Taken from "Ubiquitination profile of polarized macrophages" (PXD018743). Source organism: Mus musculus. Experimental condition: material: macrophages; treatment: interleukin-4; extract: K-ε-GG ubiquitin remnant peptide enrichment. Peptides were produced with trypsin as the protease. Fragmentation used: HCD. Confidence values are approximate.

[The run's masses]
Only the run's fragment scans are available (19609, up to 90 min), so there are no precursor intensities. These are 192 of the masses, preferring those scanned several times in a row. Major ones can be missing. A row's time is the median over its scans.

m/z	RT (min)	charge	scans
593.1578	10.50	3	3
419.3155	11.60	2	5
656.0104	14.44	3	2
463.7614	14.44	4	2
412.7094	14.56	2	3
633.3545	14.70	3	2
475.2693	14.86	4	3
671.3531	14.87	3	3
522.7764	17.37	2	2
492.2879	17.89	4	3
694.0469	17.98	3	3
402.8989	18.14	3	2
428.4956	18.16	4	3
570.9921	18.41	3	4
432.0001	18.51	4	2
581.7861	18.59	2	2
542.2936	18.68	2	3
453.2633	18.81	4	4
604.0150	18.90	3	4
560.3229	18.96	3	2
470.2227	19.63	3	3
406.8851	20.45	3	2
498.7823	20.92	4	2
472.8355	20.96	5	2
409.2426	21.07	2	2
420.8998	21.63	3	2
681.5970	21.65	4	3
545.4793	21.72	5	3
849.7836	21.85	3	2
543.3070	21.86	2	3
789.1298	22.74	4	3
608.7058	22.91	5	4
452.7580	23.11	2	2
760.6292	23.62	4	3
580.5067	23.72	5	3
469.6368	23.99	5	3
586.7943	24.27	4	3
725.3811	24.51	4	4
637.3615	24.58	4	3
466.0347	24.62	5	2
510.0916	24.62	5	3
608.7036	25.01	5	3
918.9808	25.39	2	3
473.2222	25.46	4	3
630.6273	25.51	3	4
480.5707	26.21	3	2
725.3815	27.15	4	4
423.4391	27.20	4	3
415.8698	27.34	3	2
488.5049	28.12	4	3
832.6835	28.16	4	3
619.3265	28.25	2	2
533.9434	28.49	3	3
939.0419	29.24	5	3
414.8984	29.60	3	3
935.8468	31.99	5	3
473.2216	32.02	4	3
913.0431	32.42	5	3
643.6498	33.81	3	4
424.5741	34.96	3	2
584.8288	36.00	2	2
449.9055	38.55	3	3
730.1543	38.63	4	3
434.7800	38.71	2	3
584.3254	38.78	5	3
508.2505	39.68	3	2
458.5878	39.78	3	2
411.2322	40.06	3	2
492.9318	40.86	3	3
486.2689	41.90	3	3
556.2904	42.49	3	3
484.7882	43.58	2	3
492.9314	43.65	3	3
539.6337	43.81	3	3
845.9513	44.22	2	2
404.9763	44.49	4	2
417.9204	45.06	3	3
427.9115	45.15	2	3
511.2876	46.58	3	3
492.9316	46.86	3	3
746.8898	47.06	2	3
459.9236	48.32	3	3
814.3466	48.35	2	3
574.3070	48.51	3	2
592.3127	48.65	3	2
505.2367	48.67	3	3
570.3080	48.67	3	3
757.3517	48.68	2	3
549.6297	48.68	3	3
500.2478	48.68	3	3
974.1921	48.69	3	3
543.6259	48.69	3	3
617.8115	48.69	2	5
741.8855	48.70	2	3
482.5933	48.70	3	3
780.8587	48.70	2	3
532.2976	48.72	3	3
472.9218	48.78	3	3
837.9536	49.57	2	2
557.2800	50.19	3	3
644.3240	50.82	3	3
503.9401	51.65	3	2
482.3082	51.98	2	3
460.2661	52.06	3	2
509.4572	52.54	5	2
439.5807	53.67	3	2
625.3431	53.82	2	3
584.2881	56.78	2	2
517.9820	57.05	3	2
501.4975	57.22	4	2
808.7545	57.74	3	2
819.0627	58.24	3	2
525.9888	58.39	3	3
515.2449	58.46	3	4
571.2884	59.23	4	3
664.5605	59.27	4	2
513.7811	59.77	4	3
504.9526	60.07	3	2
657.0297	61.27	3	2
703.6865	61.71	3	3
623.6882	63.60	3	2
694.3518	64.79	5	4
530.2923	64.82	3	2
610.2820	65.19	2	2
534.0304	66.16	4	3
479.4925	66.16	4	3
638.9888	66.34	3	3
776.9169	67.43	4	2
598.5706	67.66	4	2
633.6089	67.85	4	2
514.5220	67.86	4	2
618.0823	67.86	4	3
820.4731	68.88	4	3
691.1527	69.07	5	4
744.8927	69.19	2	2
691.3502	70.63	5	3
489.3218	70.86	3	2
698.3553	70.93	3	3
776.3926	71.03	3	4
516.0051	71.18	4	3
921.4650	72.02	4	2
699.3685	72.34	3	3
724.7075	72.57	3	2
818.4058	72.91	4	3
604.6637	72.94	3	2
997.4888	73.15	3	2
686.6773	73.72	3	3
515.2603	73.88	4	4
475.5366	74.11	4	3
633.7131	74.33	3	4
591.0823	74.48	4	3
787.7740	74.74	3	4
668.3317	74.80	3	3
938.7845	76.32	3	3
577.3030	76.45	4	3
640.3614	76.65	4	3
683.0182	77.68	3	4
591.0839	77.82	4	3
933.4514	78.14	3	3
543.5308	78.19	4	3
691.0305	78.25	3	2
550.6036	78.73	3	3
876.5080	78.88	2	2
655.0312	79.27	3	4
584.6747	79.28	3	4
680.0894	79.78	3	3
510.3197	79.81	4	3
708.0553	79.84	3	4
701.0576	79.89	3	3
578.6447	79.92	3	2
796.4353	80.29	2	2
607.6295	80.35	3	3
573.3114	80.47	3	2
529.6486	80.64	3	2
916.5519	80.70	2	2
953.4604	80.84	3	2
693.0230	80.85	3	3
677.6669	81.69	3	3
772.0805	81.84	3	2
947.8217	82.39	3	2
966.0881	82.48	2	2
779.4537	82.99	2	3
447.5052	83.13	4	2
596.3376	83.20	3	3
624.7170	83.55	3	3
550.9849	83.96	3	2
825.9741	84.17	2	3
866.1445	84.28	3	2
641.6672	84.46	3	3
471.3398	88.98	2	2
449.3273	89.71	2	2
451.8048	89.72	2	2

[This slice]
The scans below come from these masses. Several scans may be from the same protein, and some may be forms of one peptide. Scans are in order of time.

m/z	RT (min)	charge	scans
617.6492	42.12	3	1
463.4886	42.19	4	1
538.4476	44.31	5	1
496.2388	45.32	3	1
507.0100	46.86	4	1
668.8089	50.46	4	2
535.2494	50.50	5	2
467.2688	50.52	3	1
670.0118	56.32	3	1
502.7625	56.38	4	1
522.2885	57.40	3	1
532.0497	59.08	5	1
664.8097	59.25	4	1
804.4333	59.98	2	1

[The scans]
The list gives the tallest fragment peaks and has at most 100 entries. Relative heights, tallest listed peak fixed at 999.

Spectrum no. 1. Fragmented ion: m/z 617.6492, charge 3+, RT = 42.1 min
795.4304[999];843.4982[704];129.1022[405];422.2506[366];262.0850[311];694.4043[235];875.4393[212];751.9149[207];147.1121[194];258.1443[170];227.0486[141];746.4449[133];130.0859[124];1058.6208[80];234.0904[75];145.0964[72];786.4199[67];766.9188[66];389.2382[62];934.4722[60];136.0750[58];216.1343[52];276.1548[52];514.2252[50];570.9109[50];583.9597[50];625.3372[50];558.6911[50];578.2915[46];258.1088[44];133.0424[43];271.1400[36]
Peak assignments: y1 = 147.1121, y2 = 276.1548, y3 = 389.2382, y6 = 746.4449, y7 = 843.4982, y7++ = 422.2506, y9 = 1058.6208, y11++ = 694.4043, y12++ = 751.9149, y13++ = 795.4304, y14++ = 875.4393, b2 = 262.0850, y1-H2O = 129.1022, y1-NH3 = 130.0859, y2-H2O = 258.1443, y13-H2O++ = 786.4199, a2 = 234.0904, int(SK) = 216.1343, immonium C(cam) = 133.0424
Call: TC(cam)SDSK(gg)SKPPFLLEK
Confidence in the match: 85%
Competing matches: TC(cam)SDSKSK(gg)PPFLLEK - 10%
Source protein: Nck-associated protein 1-like (Nckap1l, Q8K1X4)

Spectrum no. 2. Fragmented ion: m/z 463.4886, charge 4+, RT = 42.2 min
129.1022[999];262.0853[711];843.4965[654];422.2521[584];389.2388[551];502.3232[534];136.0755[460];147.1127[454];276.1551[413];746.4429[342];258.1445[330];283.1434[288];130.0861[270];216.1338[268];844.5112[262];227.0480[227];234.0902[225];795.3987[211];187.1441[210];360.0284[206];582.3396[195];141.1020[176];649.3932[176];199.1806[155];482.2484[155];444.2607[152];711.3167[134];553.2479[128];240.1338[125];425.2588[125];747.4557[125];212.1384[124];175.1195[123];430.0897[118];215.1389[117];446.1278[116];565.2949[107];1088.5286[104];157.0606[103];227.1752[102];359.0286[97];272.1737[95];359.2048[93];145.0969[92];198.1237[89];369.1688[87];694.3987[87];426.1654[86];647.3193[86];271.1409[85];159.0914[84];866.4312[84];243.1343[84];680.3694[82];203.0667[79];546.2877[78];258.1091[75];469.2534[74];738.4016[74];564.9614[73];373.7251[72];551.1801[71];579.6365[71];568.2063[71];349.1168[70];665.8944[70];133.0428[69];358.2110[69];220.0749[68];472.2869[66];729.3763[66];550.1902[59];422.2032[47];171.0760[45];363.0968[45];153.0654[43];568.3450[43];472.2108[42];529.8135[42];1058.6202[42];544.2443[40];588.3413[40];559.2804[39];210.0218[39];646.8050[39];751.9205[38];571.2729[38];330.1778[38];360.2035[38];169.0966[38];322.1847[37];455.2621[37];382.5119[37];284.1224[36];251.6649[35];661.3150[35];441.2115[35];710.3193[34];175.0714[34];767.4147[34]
The same neutral mass as scan 1, in a different charge state and at about the same time. Shared peaks include scan 1's y2, y3, y6, y7, y7++, y9, y11++ and y12++.
Peak assignments: y1 = 147.1127, y2 = 276.1551, y3 = 389.2388, y4 = 502.3232, y4++ = 251.6649, y5 = 649.3932, y6 = 746.4429, y6++ = 373.7251, y7 = 843.4965, y7++ = 422.2521, y9 = 1058.6202, y9++ = 529.8135, y11++ = 694.3987, y12++ = 751.9205, b2 = 262.0853, b3 = 349.1168, b5 = 551.1801, b9++ = 553.2479, b9+++ = 369.1688, y1-H2O = 129.1022, y1-NH3 = 130.0861, y2-H2O = 258.1445, y14-H2O++ = 866.4312, b9-H2O++ = 544.2443, a2 = 234.0902, int(SD-CO) = 175.0714, int(SK-H2O) = 198.1237, int(LL-CO) = 199.1806, int(SD) = 203.0667, int(LE-CO) = 215.1389, int(SK) = 216.1338, int(LL) = 227.1752, int(LE) = 243.1343, int(SK(gg)) = 330.1778, int(PFL) = 358.2110, int(C(cam)SD) = 363.0968, int(PPFL) = 455.2621, int(PPFLL) = 568.3450, immonium C(cam) = 133.0428
Call: TC(cam)SDSK(gg)SKPPFLLEK
Confidence in the match: 95%
Source protein: Nck-associated protein 1-like (Nckap1l, Q8K1X4)

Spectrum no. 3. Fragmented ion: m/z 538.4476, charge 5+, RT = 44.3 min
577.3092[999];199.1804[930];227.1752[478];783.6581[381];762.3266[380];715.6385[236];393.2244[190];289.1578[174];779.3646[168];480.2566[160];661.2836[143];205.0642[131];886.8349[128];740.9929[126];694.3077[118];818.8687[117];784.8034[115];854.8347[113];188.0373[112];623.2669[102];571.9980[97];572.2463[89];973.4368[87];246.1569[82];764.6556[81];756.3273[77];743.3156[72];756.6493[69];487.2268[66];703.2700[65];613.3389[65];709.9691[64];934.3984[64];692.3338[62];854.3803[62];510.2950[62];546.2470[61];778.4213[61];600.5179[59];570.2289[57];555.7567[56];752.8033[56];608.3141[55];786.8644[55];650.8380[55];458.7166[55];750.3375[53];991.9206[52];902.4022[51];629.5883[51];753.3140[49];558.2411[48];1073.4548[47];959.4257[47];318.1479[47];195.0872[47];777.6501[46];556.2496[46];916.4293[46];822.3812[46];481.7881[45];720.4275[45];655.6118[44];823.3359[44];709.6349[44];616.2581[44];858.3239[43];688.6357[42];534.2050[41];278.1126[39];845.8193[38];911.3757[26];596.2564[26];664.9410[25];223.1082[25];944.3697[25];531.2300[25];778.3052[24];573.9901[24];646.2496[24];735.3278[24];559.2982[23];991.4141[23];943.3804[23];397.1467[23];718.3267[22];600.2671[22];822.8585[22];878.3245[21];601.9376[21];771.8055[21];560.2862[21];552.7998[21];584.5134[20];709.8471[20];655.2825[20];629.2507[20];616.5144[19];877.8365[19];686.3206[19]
Peak assignments: y2 = 246.1569, y3 = 393.2244, y4 = 480.2566, y5 = 577.3092, y5++ = 289.1578, y6 = 692.3338, y7 = 779.3646, y8 = 916.4293, y8++ = 458.7166, y9++ = 487.2268, y10++ = 555.7567, y13++ = 750.3375, y14++ = 818.8687, y14+++ = 546.2470, y15++ = 854.3803, y16++ = 934.3984, y16+++ = 623.2669, y17++ = 991.4141, y17+++ = 661.2836, y18+++ = 715.6385, y19+++ = 764.6556, y20+++ = 783.6581, b2 = 227.1752, y5-H2O = 559.2982, y5-NH3 = 560.2862, y14-CH4SO++ = 786.8644, y15-CH4SO++ = 822.3812, y16-CH4SO++ = 902.4022, y17-CH4SO++ = 959.4257, a2 = 199.1804, int(HG) = 195.0872, int(GM(ox)) = 205.0642, int(YN) = 278.1126, int(IGM(ox)) = 318.1479, int(GHSD) = 397.1467, y17++ iso1 = 991.9206
Call: ILIGM(ox)YNC(cam)AHEM(ox)LHGHSDPSFAR
Confidence in the match: 99%
Source protein: Nck-associated protein 1-like (Nckap1l, Q8K1X4)

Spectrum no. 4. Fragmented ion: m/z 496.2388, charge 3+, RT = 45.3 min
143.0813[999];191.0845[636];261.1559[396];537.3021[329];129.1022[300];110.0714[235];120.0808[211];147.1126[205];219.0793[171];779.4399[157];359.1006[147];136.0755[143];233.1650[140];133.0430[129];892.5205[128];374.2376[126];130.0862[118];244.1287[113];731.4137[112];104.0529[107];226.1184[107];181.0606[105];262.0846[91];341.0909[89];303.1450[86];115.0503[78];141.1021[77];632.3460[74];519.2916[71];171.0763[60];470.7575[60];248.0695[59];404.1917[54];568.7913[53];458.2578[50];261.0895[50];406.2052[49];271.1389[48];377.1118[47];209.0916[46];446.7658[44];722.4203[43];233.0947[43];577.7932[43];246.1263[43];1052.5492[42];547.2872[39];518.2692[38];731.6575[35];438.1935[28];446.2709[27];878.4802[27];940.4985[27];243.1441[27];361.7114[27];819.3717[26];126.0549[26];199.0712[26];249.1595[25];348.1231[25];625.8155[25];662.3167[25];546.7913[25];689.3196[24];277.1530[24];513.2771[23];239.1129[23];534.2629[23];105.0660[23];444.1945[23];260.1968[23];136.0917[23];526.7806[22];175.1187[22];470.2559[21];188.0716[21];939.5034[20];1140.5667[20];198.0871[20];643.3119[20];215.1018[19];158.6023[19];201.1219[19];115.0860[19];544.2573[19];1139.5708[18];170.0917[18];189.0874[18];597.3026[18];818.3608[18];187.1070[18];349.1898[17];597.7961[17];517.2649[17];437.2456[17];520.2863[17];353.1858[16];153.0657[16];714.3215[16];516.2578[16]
Peak assignments: y1 = 147.1126, y2 = 261.1559, y3 = 374.2376, y4 = 537.3021, y5 = 779.4399, y6 = 892.5205, y6++ = 446.7658, y7 = 1052.5492, y7++ = 526.7806, b2 = 219.0793, b3 = 348.1231, y1-H2O = 129.1022, y1-NH3 = 130.0862, y2-H2O = 243.1441, y2-NH3 = 244.1287, y4-H2O = 519.2916, y7-NH3++ = 518.2692, y9-H2O++ = 625.8155, a2 = 191.0845, int(ESC(cam)-H2O) = 359.1006, int(ESC(cam)) = 377.1118, int(C(cam)LK(gg)) = 516.2578, immonium M = 104.0529, immonium C(cam) = 133.0430, immonium Y = 136.0755
Call: SMESC(cam)LK(gg)YINK
Confidence in the match: 99%
Source protein: Nck-associated protein 1-like (Nckap1l, Q8K1X4)

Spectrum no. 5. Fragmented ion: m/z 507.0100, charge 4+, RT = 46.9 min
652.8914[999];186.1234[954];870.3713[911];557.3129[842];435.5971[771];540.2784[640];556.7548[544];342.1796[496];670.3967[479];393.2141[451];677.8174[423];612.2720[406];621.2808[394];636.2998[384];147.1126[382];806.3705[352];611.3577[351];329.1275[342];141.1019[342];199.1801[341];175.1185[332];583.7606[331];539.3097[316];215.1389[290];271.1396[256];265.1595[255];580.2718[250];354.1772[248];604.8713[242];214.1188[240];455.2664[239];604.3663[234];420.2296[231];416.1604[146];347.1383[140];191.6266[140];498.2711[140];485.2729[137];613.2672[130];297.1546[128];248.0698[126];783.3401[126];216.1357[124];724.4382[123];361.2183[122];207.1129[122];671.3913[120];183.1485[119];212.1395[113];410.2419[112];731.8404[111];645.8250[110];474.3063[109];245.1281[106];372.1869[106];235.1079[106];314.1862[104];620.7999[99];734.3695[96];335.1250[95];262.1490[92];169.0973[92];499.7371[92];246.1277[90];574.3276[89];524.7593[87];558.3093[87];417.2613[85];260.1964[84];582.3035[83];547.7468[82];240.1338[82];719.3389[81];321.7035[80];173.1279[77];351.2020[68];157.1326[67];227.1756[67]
Peak assignments: y1 = 147.1126, y2 = 260.1964, y3 = 420.2296, y5 = 636.2998, y6 = 783.3401, y7 = 870.3713, y8++ = 556.7548, y9++ = 621.2808, y10++ = 677.8174, y11++ = 734.3695, b2 = 216.1357, b4 = 410.2419, b5 = 557.3129, b6 = 670.3967, y4-H2O++ = 245.1281, y6-CH4SO = 719.3389, y7-CH4SO = 806.3705, y8-CH4SO++ = 524.7593, y8-H2O++ = 547.7468, y9-H2O++ = 612.2720, y10-CH4SO++ = 645.8250, b4-NH3 = 393.2141, b5-NH3 = 540.2784, int(PPF) = 342.1796, int(PPFL) = 455.2664, int(LEK(gg)) = 485.2729
Call: SKPPFLLEK(gg)SM(ox)ESC(cam)LK picked at isotope +1
Confidence in the match: 99%
Source protein: Nck-associated protein 1-like (Nckap1l, Q8K1X4)

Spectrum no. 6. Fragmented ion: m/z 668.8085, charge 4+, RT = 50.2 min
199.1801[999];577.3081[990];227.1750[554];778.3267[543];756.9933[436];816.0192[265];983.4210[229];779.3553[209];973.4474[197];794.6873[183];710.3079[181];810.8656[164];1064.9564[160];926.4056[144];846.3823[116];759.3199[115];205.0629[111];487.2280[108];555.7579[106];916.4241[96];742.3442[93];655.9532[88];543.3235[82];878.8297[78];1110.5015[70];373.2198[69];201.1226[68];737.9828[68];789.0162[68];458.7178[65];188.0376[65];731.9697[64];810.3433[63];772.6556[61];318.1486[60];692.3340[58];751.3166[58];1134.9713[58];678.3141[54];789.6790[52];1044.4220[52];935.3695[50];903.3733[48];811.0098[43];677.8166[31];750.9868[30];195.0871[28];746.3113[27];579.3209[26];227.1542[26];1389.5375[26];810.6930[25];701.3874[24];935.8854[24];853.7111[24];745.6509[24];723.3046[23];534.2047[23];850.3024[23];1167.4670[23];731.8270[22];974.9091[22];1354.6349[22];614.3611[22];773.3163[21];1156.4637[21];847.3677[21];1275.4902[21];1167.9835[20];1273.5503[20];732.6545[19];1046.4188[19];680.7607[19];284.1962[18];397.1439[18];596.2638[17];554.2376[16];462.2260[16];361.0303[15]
Compared with scan 3, this peptide measures about 16.00 Da lighter. The peaks in common include that scan's b2, y5, y6, y7, y8, y8++, y9++ and y10++. Shifted by that mass, divided by the ion's charge: that scan's y13++ to 742.3442, y14++ to 810.8656, y15++ to 846.3823, y16++ to 926.4056, y17++ to 983.4210.
Peak assignments: y5 = 577.3081, y6 = 692.3340, y7 = 779.3553, y8 = 916.4241, y8++ = 458.7178, y9 = 973.4474, y9++ = 487.2280, y10 = 1110.5015, y10++ = 555.7579, y12 = 1354.6349, y12++ = 677.8166, y13++ = 742.3442, y14++ = 810.8656, y15++ = 846.3823, y16++ = 926.4056, y17++ = 983.4210, y17+++ = 655.9532, y18++ = 1064.9564, y18+++ = 710.3079, y19+++ = 759.3199, y20+++ = 778.3267, y21+++ = 816.0192, y22+++ = 853.7111, b2 = 227.1750, y17-NH3++ = 974.9091, a2 = 199.1801, int(HG) = 195.0871, int(GM(ox)) = 205.0629, int(LIG) = 284.1962, int(IGM(ox)) = 318.1486, int(GHSD) = 397.1439
Call: ILIGM(ox)YNC(cam)AHEMLHGHSDPSFAR
Confidence in the match: 99%
Source protein: Nck-associated protein 1-like (Nckap1l, Q8K1X4)

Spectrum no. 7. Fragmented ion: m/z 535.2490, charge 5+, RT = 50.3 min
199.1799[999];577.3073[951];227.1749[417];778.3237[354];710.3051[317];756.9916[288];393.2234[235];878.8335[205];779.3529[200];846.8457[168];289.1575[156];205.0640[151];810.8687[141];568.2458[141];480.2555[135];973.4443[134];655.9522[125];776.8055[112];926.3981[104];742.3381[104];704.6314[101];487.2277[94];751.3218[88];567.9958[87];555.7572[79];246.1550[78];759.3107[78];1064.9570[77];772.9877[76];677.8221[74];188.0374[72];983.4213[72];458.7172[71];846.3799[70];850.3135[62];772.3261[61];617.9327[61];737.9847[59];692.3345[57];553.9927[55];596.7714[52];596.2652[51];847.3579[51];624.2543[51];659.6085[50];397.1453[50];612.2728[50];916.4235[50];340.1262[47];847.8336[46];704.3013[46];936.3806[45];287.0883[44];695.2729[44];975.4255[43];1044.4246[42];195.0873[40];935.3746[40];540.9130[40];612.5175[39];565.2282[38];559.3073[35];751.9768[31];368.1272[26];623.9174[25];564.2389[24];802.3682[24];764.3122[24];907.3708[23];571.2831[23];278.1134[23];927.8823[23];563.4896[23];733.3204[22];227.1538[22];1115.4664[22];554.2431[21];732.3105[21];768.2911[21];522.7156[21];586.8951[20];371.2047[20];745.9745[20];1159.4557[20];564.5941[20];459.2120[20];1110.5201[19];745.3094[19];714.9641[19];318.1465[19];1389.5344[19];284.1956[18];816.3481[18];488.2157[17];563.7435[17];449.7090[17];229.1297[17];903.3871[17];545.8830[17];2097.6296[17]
Same neutral mass as scan 6, in a different charge state and at about the same time. Recurring here: that scan's y15++, y16++, y17++, y17+++, y18++, y18+++, y19+++ and y20+++.
Peak assignments: y2 = 246.1550, y3 = 393.2234, y4 = 480.2555, y5 = 577.3073, y5++ = 289.1575, y6 = 692.3345, y8 = 916.4235, y8++ = 458.7172, y9 = 973.4443, y9++ = 487.2277, y10++ = 555.7572, y12++ = 677.8221, y13++ = 742.3381, y14++ = 810.8687, y14+++ = 540.9130, y15++ = 846.3799, y15+++ = 564.5941, y16++ = 926.3981, y16+++ = 617.9327, y17++ = 983.4213, y17+++ = 655.9522, y18++ = 1064.9570, y18+++ = 710.3051, y19+++ = 759.3107, y20+++ = 778.3237, b2 = 227.1749, y2-NH3 = 229.1297, y8-H2O++ = 449.7090, a2 = 199.1799, int(HG) = 195.0873, int(GM(ox)) = 205.0640, int(YN) = 278.1134, int(LIG) = 284.1956, int(IGM(ox)) = 318.1465, int(HSD) = 340.1262, int(GM(ox)Y) = 368.1272, int(GHSD) = 397.1453
Call: ILIGM(ox)YNC(cam)AHEMLHGHSDPSFAR
Confidence in the match: 99%
Source protein: Nck-associated protein 1-like (Nckap1l, Q8K1X4)

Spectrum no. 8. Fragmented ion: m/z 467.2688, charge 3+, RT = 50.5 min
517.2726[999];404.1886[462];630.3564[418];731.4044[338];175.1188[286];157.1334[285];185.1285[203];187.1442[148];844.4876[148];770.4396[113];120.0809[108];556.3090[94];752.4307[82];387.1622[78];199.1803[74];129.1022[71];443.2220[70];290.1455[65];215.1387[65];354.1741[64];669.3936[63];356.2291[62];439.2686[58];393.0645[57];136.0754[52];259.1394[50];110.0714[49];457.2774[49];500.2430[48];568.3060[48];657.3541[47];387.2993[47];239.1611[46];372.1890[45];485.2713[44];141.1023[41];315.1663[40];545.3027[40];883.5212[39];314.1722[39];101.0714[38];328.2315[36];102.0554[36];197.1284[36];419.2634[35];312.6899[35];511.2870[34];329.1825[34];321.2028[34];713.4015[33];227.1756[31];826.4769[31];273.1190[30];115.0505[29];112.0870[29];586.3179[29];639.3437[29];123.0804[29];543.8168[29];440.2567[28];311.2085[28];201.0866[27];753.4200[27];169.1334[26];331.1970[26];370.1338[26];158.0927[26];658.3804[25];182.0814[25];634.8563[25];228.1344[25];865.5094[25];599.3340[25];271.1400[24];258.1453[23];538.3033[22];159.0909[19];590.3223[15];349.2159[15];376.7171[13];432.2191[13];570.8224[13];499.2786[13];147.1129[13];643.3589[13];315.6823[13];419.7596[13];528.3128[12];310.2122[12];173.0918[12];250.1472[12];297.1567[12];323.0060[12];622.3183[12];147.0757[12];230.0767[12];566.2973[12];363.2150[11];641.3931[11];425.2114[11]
Peak assignments: y1 = 175.1188, y2 = 290.1455, y3 = 404.1886, y4 = 517.2726, y4++ = 259.1394, y5 = 630.3564, y5++ = 315.6823, y6 = 731.4044, y7 = 844.4876, y8++ = 543.8168, b2 = 185.1285, b3 = 314.1722, b4 = 556.3090, b5 = 669.3936, b6 = 770.4396, b7 = 883.5212, y1-NH3 = 158.0927, y2-NH3 = 273.1190, y3-NH3 = 387.1622, y4-NH3 = 500.2430, y7-H2O = 826.4769, y9-H2O++ = 599.3340, y10-H2O++ = 634.8563, b4-H2O = 538.3033, b6-H2O = 752.4307, b6-NH3 = 753.4200, b6-H2O++ = 376.7171, b7-H2O = 865.5094, a2 = 157.1334, a4 = 528.3128, a5 = 641.3931, int(AE-CO) = 173.0918, int(LT-CO) = 187.1442, int(LT-H2O) = 197.1284, int(IL-CO) = 199.1803, int(AE) = 201.0866, int(LT) = 215.1387, int(IL) = 227.1756, int(LN) = 228.1344, int(ND) = 230.0767, int(K(gg)L-CO) = 328.2315, int(EK(gg)-H2O) = 354.1741, int(K(gg)L) = 356.2291, int(EK(gg)) = 372.1890, int(AEK(gg)-H2O) = 425.2114, int(K(gg)LT-H2O) = 439.2686, int(AEK(gg)) = 443.2220, int(K(gg)LT) = 457.2774, int(EK(gg)L) = 485.2713, int(EK(gg)LT) = 586.3179, immonium E = 102.0554, immonium R-NH3 = 112.0870
Call: LAEK(gg)LTILNDR
Confidence in the match: 99%
Source protein: Nck-associated protein 1-like (Nckap1l, Q8K1X4) (or a close relative)

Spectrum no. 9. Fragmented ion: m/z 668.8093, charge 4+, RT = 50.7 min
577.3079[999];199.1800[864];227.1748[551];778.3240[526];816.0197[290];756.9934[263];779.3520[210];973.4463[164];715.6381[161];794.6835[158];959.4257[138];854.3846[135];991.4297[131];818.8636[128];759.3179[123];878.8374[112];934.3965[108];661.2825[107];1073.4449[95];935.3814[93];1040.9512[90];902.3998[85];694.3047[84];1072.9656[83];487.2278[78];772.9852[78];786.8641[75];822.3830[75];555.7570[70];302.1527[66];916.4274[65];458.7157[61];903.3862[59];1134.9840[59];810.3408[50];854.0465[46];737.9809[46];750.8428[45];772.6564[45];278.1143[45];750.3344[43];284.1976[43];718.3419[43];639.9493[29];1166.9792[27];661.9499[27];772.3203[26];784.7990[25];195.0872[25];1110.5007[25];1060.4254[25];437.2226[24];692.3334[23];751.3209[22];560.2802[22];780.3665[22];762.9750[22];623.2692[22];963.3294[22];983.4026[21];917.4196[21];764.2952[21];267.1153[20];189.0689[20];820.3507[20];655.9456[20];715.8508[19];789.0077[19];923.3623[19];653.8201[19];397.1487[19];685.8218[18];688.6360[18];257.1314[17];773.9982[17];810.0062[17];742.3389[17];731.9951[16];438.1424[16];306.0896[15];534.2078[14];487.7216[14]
The same neutral mass as scan 7, in a different charge state and at about the same time. A modification may sit on another residue here, which would move the fragments between the two sites. The peaks in common include scan 7's y6, y8, y8++, y9, y9++, y10++, y19+++ and y20+++.
Peak assignments: y5 = 577.3079, y6 = 692.3334, y8 = 916.4274, y8++ = 458.7157, y9 = 973.4463, y9++ = 487.2278, y10 = 1110.5007, y10++ = 555.7570, y12++ = 685.8218, y13++ = 750.3344, y14++ = 818.8636, y15++ = 854.3846, y16++ = 934.3965, y16+++ = 623.2692, y17++ = 991.4297, y17+++ = 661.2825, y18+++ = 715.6381, y19+++ = 759.3179, y20++ = 1166.9792, y20+++ = 778.3240, y21+++ = 816.0197, b2 = 227.1748, y5-NH3 = 560.2802, y12-CH4SO++ = 653.8201, y13-CH4SO++ = 718.3419, y14-CH4SO++ = 786.8641, y15-CH4SO++ = 822.3830, y16-CH4SO++ = 902.3998, y17-CH4SO++ = 959.4257, y20-CH4SO++ = 1134.9840, a2 = 199.1800, int(GM) = 189.0689, int(HG) = 195.0872, int(YN) = 278.1143, int(LIG) = 284.1976, int(IGM) = 302.1527, int(GHSD) = 397.1487, int(YNC(cam)) = 438.1424, y13++ iso1 = 750.8428
Call: ILIGMYNC(cam)AHEM(ox)LHGHSDPSFAR
Confidence in the match: 99%
Source protein: Nck-associated protein 1-like (Nckap1l, Q8K1X4)

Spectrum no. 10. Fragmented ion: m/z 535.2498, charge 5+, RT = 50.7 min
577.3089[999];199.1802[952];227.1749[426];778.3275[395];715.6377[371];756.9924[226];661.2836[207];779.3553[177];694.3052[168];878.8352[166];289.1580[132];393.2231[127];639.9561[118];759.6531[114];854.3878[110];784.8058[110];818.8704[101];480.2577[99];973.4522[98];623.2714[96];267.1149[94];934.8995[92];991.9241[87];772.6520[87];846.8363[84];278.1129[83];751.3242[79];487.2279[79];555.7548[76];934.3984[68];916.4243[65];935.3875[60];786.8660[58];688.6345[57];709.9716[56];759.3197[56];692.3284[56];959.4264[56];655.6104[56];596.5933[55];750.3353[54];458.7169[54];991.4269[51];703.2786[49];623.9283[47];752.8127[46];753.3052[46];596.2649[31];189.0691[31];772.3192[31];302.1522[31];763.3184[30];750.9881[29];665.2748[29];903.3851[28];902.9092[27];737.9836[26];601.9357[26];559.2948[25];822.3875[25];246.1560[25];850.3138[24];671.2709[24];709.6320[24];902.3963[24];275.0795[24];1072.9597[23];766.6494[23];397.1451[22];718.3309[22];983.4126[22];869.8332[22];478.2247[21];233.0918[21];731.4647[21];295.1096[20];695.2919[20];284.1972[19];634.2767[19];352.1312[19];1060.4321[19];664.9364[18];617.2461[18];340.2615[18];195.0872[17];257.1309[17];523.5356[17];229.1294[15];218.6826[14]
The same precursor as scan 7 and at about the same time. A modification may sit on another residue here, which would move the fragments between the two sites. Shared peaks include that scan's y6, y8, y8++, y9, y9++, y10++, y19+++ and y20+++.
Peak assignments: y2 = 246.1560, y3 = 393.2231, y4 = 480.2577, y5 = 577.3089, y5++ = 289.1580, y6 = 692.3284, y7 = 779.3553, y8 = 916.4243, y8++ = 458.7169, y9 = 973.4522, y9++ = 487.2279, y10++ = 555.7548, y13++ = 750.3353, y14++ = 818.8704, y15++ = 854.3878, y16++ = 934.3984, y16+++ = 623.2714, y17++ = 991.4269, y17+++ = 661.2836, y18++ = 1072.9597, y18+++ = 715.6377, y19+++ = 759.3197, y20+++ = 778.3275, b2 = 227.1749, b3 = 340.2615, y2-NH3 = 229.1294, y5-H2O = 559.2948, y9-H2O++ = 478.2247, y14-CH4SO++ = 786.8660, y15-CH4SO++ = 822.3875, y16-CH4SO++ = 902.3963, y17-CH4SO++ = 959.4264, a2 = 199.1802, int(GM) = 189.0691, int(HG) = 195.0872, int(MY-CO) = 267.1149, int(NC(cam)) = 275.0795, int(YN) = 278.1129, int(LIG) = 284.1972, int(MY) = 295.1096, int(IGM) = 302.1522, int(GMY) = 352.1312, int(GHSD) = 397.1451, y19+++ iso1 = 759.6531, y16++ iso1 = 934.8995, y17++ iso1 = 991.9241
Call: ILIGMYNC(cam)AHEM(ox)LHGHSDPSFAR
Confidence in the match: 99%
Source protein: Nck-associated protein 1-like (Nckap1l, Q8K1X4)

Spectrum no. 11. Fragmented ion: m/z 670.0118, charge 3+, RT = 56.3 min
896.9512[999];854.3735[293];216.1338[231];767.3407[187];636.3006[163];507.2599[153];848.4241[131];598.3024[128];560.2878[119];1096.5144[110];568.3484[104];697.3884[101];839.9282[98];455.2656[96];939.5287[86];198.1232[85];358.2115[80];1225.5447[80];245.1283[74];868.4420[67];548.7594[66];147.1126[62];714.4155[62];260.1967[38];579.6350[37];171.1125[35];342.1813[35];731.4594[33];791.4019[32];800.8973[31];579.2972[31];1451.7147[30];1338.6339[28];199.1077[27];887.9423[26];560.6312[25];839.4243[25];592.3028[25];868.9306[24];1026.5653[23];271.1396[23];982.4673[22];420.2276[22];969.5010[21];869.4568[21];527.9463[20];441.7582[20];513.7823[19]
Peak assignments: y1 = 147.1126, y2 = 260.1967, y3 = 420.2276, y4 = 507.2599, y5 = 636.3006, y6 = 767.3407, y7 = 854.3735, y8 = 1096.5144, y8++ = 548.7594, y9 = 1225.5447, y10 = 1338.6339, y11 = 1451.7147, y13++ = 848.4241, y14++ = 896.9512, y14+++ = 598.3024, b2 = 216.1338, y4-H2O++ = 245.1283, y13-H2O++ = 839.4243, y14-H2O++ = 887.9423, b2-H2O = 198.1232, b2-NH3 = 199.1077, int(PPF) = 342.1813, int(PFL) = 358.2115, int(PPFL) = 455.2656, int(PPFLL) = 568.3484, int(PPFLLE) = 697.3884
Call: SKPPFLLEK(gg)SMESC(cam)LK
Confidence in the match: 99%
Source protein: Nck-associated protein 1-like (Nckap1l, Q8K1X4)

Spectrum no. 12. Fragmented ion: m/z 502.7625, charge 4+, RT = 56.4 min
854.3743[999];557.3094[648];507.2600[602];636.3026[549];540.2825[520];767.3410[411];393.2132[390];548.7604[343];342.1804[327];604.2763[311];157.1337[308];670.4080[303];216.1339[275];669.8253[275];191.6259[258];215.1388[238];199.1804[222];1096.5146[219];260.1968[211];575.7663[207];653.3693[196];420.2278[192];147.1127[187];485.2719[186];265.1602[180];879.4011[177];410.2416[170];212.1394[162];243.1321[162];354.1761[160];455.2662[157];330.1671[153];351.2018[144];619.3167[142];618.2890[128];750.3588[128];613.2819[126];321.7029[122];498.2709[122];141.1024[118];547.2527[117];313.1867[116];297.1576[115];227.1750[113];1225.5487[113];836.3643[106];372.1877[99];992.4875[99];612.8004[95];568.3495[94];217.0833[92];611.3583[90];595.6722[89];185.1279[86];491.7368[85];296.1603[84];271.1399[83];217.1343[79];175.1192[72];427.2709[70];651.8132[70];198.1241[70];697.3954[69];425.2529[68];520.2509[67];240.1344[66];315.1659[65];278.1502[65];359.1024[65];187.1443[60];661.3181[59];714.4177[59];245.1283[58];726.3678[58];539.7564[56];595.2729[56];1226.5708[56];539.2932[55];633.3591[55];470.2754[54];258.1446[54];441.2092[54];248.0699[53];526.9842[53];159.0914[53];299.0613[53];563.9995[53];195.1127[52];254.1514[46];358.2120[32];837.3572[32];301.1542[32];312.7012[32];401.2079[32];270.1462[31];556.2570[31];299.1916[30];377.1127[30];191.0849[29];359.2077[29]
The same neutral mass as scan 11, in a different charge state and at about the same time. Recurring here: that scan's y3, y4, y5, y6, y7, y8, y8++ and y9.
Peak assignments: y1 = 147.1127, y2 = 260.1968, y3 = 420.2278, y4 = 507.2600, y5 = 636.3026, y6 = 767.3410, y7 = 854.3743, y8 = 1096.5146, y8++ = 548.7604, y9 = 1225.5487, y9++ = 613.2819, y10++ = 669.8253, y11++ = 726.3678, b2 = 216.1339, b3 = 313.1867, b4 = 410.2416, b5 = 557.3094, y4-H2O++ = 245.1283, y5-H2O = 618.2890, y7-H2O = 836.3643, y8-H2O++ = 539.7564, y9-H2O++ = 604.2763, b2-H2O = 198.1241, b3-NH3 = 296.1603, b4-NH3 = 393.2132, b5-H2O = 539.2932, b5-NH3 = 540.2825, b6-NH3 = 653.3693, int(PP) = 195.1127, int(LL-CO) = 199.1804, int(LE-CO) = 215.1388, int(ES) = 217.0833, int(LL) = 227.1750, int(LE) = 243.1321, int(SC(cam)) = 248.0699, int(PPF) = 342.1804, int(EK(gg)-H2O) = 354.1761, int(PFL) = 358.2120, int(ESC(cam)-H2O) = 359.1024, int(EK(gg)) = 372.1877, int(ESC(cam)) = 377.1127, int(PPFL) = 455.2662, int(KPPF) = 470.2754, int(LEK(gg)) = 485.2719, int(PPFLL) = 568.3495, int(PPFLLE) = 697.3954
Call: SKPPFLLEK(gg)SMESC(cam)LK
Confidence in the match: 99%
Source protein: Nck-associated protein 1-like (Nckap1l, Q8K1X4)

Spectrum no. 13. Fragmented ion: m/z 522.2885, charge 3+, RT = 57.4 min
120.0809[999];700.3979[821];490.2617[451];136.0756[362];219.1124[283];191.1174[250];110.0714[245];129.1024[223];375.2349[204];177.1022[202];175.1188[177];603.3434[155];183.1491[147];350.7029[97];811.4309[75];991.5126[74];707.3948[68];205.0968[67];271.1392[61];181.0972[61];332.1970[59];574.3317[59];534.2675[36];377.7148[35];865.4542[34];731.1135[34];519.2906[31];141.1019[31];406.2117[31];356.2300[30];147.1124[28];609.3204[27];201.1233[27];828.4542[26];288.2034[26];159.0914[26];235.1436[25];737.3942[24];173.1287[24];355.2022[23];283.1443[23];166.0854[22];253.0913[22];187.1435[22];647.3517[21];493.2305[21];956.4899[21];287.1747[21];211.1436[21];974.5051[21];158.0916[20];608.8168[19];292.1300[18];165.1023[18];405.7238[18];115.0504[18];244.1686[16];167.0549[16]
Peak assignments: y1 = 175.1188, y2 = 288.2034, y3 = 375.2349, y4 = 490.2617, y5 = 603.3434, y6 = 700.3979, y6++ = 350.7029, y7 = 828.4542, y8 = 991.5126, b2 = 219.1124, b3 = 332.1970, b4 = 574.3317, b5 = 737.3942, b6 = 865.4542, y1-NH3 = 158.0916, y7-NH3 = 811.4309, y7-H2O++ = 405.7238, y9-NH3++ = 608.8168, a2 = 191.1174, int(SI-CO) = 173.1287, int(PI-CO) = 183.1491, int(SI) = 201.1233, int(PI) = 211.1436, int(YQ) = 292.1300, int(LK(gg)) = 356.2300, int(LK(gg)Y) = 519.2906, int(K(gg)YQ) = 534.2675, int(LK(gg)YQ) = 647.3517, immonium F = 120.0809, immonium Y = 136.0756, y9-NH3++ iso1 = 609.3204
Call: FALK(gg)YQPIDSIR
Confidence in the match: 99%
Source protein: Anoctamin-10 (Ano10, Q8BH79)

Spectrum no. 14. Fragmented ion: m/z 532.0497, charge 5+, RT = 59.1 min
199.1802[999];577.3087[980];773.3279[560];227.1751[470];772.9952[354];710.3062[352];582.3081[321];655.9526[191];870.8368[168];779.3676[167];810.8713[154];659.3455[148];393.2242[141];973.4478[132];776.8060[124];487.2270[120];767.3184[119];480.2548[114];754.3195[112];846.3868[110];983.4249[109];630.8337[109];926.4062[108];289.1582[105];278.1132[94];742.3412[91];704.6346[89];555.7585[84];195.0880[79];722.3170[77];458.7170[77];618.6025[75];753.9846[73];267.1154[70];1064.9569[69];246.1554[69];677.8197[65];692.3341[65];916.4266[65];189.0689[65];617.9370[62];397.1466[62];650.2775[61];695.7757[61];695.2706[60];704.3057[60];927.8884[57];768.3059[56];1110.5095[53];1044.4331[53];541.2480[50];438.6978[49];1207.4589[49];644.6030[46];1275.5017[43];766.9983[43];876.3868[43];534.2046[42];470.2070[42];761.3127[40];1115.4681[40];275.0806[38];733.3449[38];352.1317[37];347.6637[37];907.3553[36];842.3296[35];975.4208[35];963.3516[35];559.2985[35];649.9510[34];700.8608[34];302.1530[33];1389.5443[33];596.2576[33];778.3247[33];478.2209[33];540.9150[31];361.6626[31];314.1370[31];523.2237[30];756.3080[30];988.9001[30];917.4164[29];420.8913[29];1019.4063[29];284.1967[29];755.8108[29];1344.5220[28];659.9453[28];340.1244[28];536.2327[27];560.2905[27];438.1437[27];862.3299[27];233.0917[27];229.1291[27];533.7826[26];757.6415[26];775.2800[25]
Relative to scan 6, the neutral mass is about 15.99 Da lighter. The peaks in common include that scan's y13++, y14++, y15++, y16++, y17++, y17+++, y18++ and y18+++. Moved by the same mass, divided by the ion's charge: that scan's y19+++ to 753.9846, y20+++ to 772.9952.
Peak assignments: y2 = 246.1554, y3 = 393.2242, y4 = 480.2548, y5 = 577.3087, y5++ = 289.1582, y6 = 692.3341, y7 = 779.3676, y8 = 916.4266, y8++ = 458.7170, y9 = 973.4478, y9++ = 487.2270, y10 = 1110.5095, y10++ = 555.7585, y12++ = 677.8197, y13++ = 742.3412, y14++ = 810.8713, y14+++ = 540.9150, y15++ = 846.3868, y16++ = 926.4062, y16+++ = 617.9370, y17++ = 983.4249, y17+++ = 655.9526, y18++ = 1064.9569, y18+++ = 710.3062, y19+++ = 753.9846, y20+++ = 772.9952, b2 = 227.1751, y2-NH3 = 229.1291, y5-H2O = 559.2985, y9-H2O++ = 478.2209, a2 = 199.1802, int(GM) = 189.0689, int(HG) = 195.0880, int(NC(cam)) = 275.0806, int(YN) = 278.1132, int(LIG) = 284.1967, int(IGM) = 302.1530, int(HSD) = 340.1244, int(GMY) = 352.1317, int(GHSD) = 397.1466, int(YNC(cam)) = 438.1437, y14+++ iso1 = 541.2480, y19+++ iso1 = 754.3195, y20+++ iso1 = 773.3279
Call: ILIGMYNC(cam)AHEMLHGHSDPSFAR
Confidence in the match: 99%
Source protein: Nck-associated protein 1-like (Nckap1l, Q8K1X4)

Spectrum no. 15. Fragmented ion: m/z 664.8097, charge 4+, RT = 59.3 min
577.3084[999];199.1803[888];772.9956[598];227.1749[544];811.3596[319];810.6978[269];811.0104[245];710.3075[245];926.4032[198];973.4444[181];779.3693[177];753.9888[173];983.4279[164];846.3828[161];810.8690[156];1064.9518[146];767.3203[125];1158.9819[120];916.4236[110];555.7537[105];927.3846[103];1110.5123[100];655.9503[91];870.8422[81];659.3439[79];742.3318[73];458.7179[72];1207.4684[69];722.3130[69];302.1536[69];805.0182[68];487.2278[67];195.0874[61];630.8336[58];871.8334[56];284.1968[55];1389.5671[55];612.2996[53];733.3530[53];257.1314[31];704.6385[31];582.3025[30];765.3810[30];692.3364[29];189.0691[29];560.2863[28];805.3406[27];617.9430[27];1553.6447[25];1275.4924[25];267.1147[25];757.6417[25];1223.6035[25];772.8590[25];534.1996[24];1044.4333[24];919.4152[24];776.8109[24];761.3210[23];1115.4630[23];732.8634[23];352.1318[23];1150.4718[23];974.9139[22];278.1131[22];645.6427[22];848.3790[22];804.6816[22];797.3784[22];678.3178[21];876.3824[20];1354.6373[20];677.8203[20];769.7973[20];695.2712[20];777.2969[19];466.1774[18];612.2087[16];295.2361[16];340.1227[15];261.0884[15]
The same neutral mass as scan 14, at another charge and at about the same time. Recurring here: scan 14's y16++, y16+++, y17++, y17+++, y18++, y18+++, y19+++ and y20+++.
Peak assignments: y5 = 577.3084, y6 = 692.3364, y7 = 779.3693, y8 = 916.4236, y8++ = 458.7179, y9 = 973.4444, y9++ = 487.2278, y10 = 1110.5123, y10++ = 555.7537, y11 = 1223.6035, y11++ = 612.2996, y12 = 1354.6373, y12++ = 677.8203, y13++ = 742.3318, y14++ = 810.8690, y15++ = 846.3828, y16++ = 926.4032, y16+++ = 617.9430, y17++ = 983.4279, y17+++ = 655.9503, y18++ = 1064.9518, y18+++ = 710.3075, y19+++ = 753.9888, y20++ = 1158.9819, y20+++ = 772.9956, y21+++ = 810.6978, y22+++ = 848.3790, b2 = 227.1749, y5-NH3 = 560.2863, y17-NH3++ = 974.9139, y20-NH3++ = 1150.4718, a2 = 199.1803, int(GM) = 189.0691, int(HG) = 195.0874, int(EM) = 261.0884, int(YN) = 278.1131, int(LIG) = 284.1968, int(IGM) = 302.1536, int(HSD) = 340.1227, int(GMY) = 352.1318, int(GMYN) = 466.1774, y12++ iso1 = 678.3178
Call: ILIGMYNC(cam)AHEMLHGHSDPSFAR
Confidence in the match: 99%
Source protein: Nck-associated protein 1-like (Nckap1l, Q8K1X4)

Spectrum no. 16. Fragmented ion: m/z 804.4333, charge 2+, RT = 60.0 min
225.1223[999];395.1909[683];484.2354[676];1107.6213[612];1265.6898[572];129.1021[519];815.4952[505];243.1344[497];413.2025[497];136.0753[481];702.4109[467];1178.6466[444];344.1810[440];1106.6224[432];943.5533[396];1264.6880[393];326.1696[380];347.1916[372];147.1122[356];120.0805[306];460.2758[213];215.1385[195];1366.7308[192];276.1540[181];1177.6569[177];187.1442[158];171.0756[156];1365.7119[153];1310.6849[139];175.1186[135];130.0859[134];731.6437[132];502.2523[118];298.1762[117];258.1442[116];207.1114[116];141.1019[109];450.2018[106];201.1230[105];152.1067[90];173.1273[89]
Peak assignments: y1 = 147.1122, y2 = 276.1540, y3 = 347.1916, y4 = 460.2758, y5 = 702.4109, y6 = 815.4952, y7 = 943.5533, y8 = 1106.6224, y9 = 1177.6569, y10 = 1264.6880, b2 = 243.1344, b3 = 344.1810, b5 = 502.2523, y1-H2O = 129.1021, y1-NH3 = 130.0859, y2-H2O = 258.1442, b2-H2O = 225.1223, b3-H2O = 326.1696, b4-H2O = 413.2025, b5-H2O = 484.2354, a2 = 215.1385, immonium Y = 136.0753, y10 iso1 = 1265.6898
Call: (ac)-SLTSAYQLK(gg)LAEK
Confidence in the match: 99%
Source protein: Nck-associated protein 1-like (Nckap1l, Q8K1X4)

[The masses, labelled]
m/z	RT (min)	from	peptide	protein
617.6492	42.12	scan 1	TC(cam)SDSK(gg)SKPPFLLEK (site uncertain)	Nckap1l
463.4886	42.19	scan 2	TC(cam)SDSK(gg)SKPPFLLEK	Nckap1l
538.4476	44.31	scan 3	ILIGM(ox)YNC(cam)AHEM(ox)LHGHSDPSFAR	Nckap1l
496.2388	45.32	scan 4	SMESC(cam)LK(gg)YINK	Nckap1l
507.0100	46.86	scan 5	SKPPFLLEK(gg)SM(ox)ESC(cam)LK picked at isotope +1	Nckap1l
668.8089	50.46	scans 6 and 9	ILIGM(ox)YNC(cam)AHEMLHGHSDPSFAR	Nckap1l
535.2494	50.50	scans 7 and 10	ILIGM(ox)YNC(cam)AHEMLHGHSDPSFAR	Nckap1l
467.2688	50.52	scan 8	LAEK(gg)LTILNDR	Nckap1l (or a close relative)
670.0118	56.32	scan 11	SKPPFLLEK(gg)SMESC(cam)LK	Nckap1l
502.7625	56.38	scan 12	SKPPFLLEK(gg)SMESC(cam)LK	Nckap1l
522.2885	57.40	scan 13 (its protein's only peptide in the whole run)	FALK(gg)YQPIDSIR	Ano10 (rests on one peptide)
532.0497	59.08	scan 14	ILIGMYNC(cam)AHEMLHGHSDPSFAR	Nckap1l
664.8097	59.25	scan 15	ILIGMYNC(cam)AHEMLHGHSDPSFAR	Nckap1l
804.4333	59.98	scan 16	(ac)-SLTSAYQLK(gg)LAEK	Nckap1l

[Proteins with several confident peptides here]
- Scans 1, 2, 3, 4, 5, 6, 7, 8, 9, 10, 11, 12, 14, 15 and 16: 6 peptides of Nck-associated protein 1-like (Nckap1l, Q8K1X4). These scans cover residues 2-21, 35-60 and 153-175 of its 1134 residues. 1 of the peptides could also come from a close relative.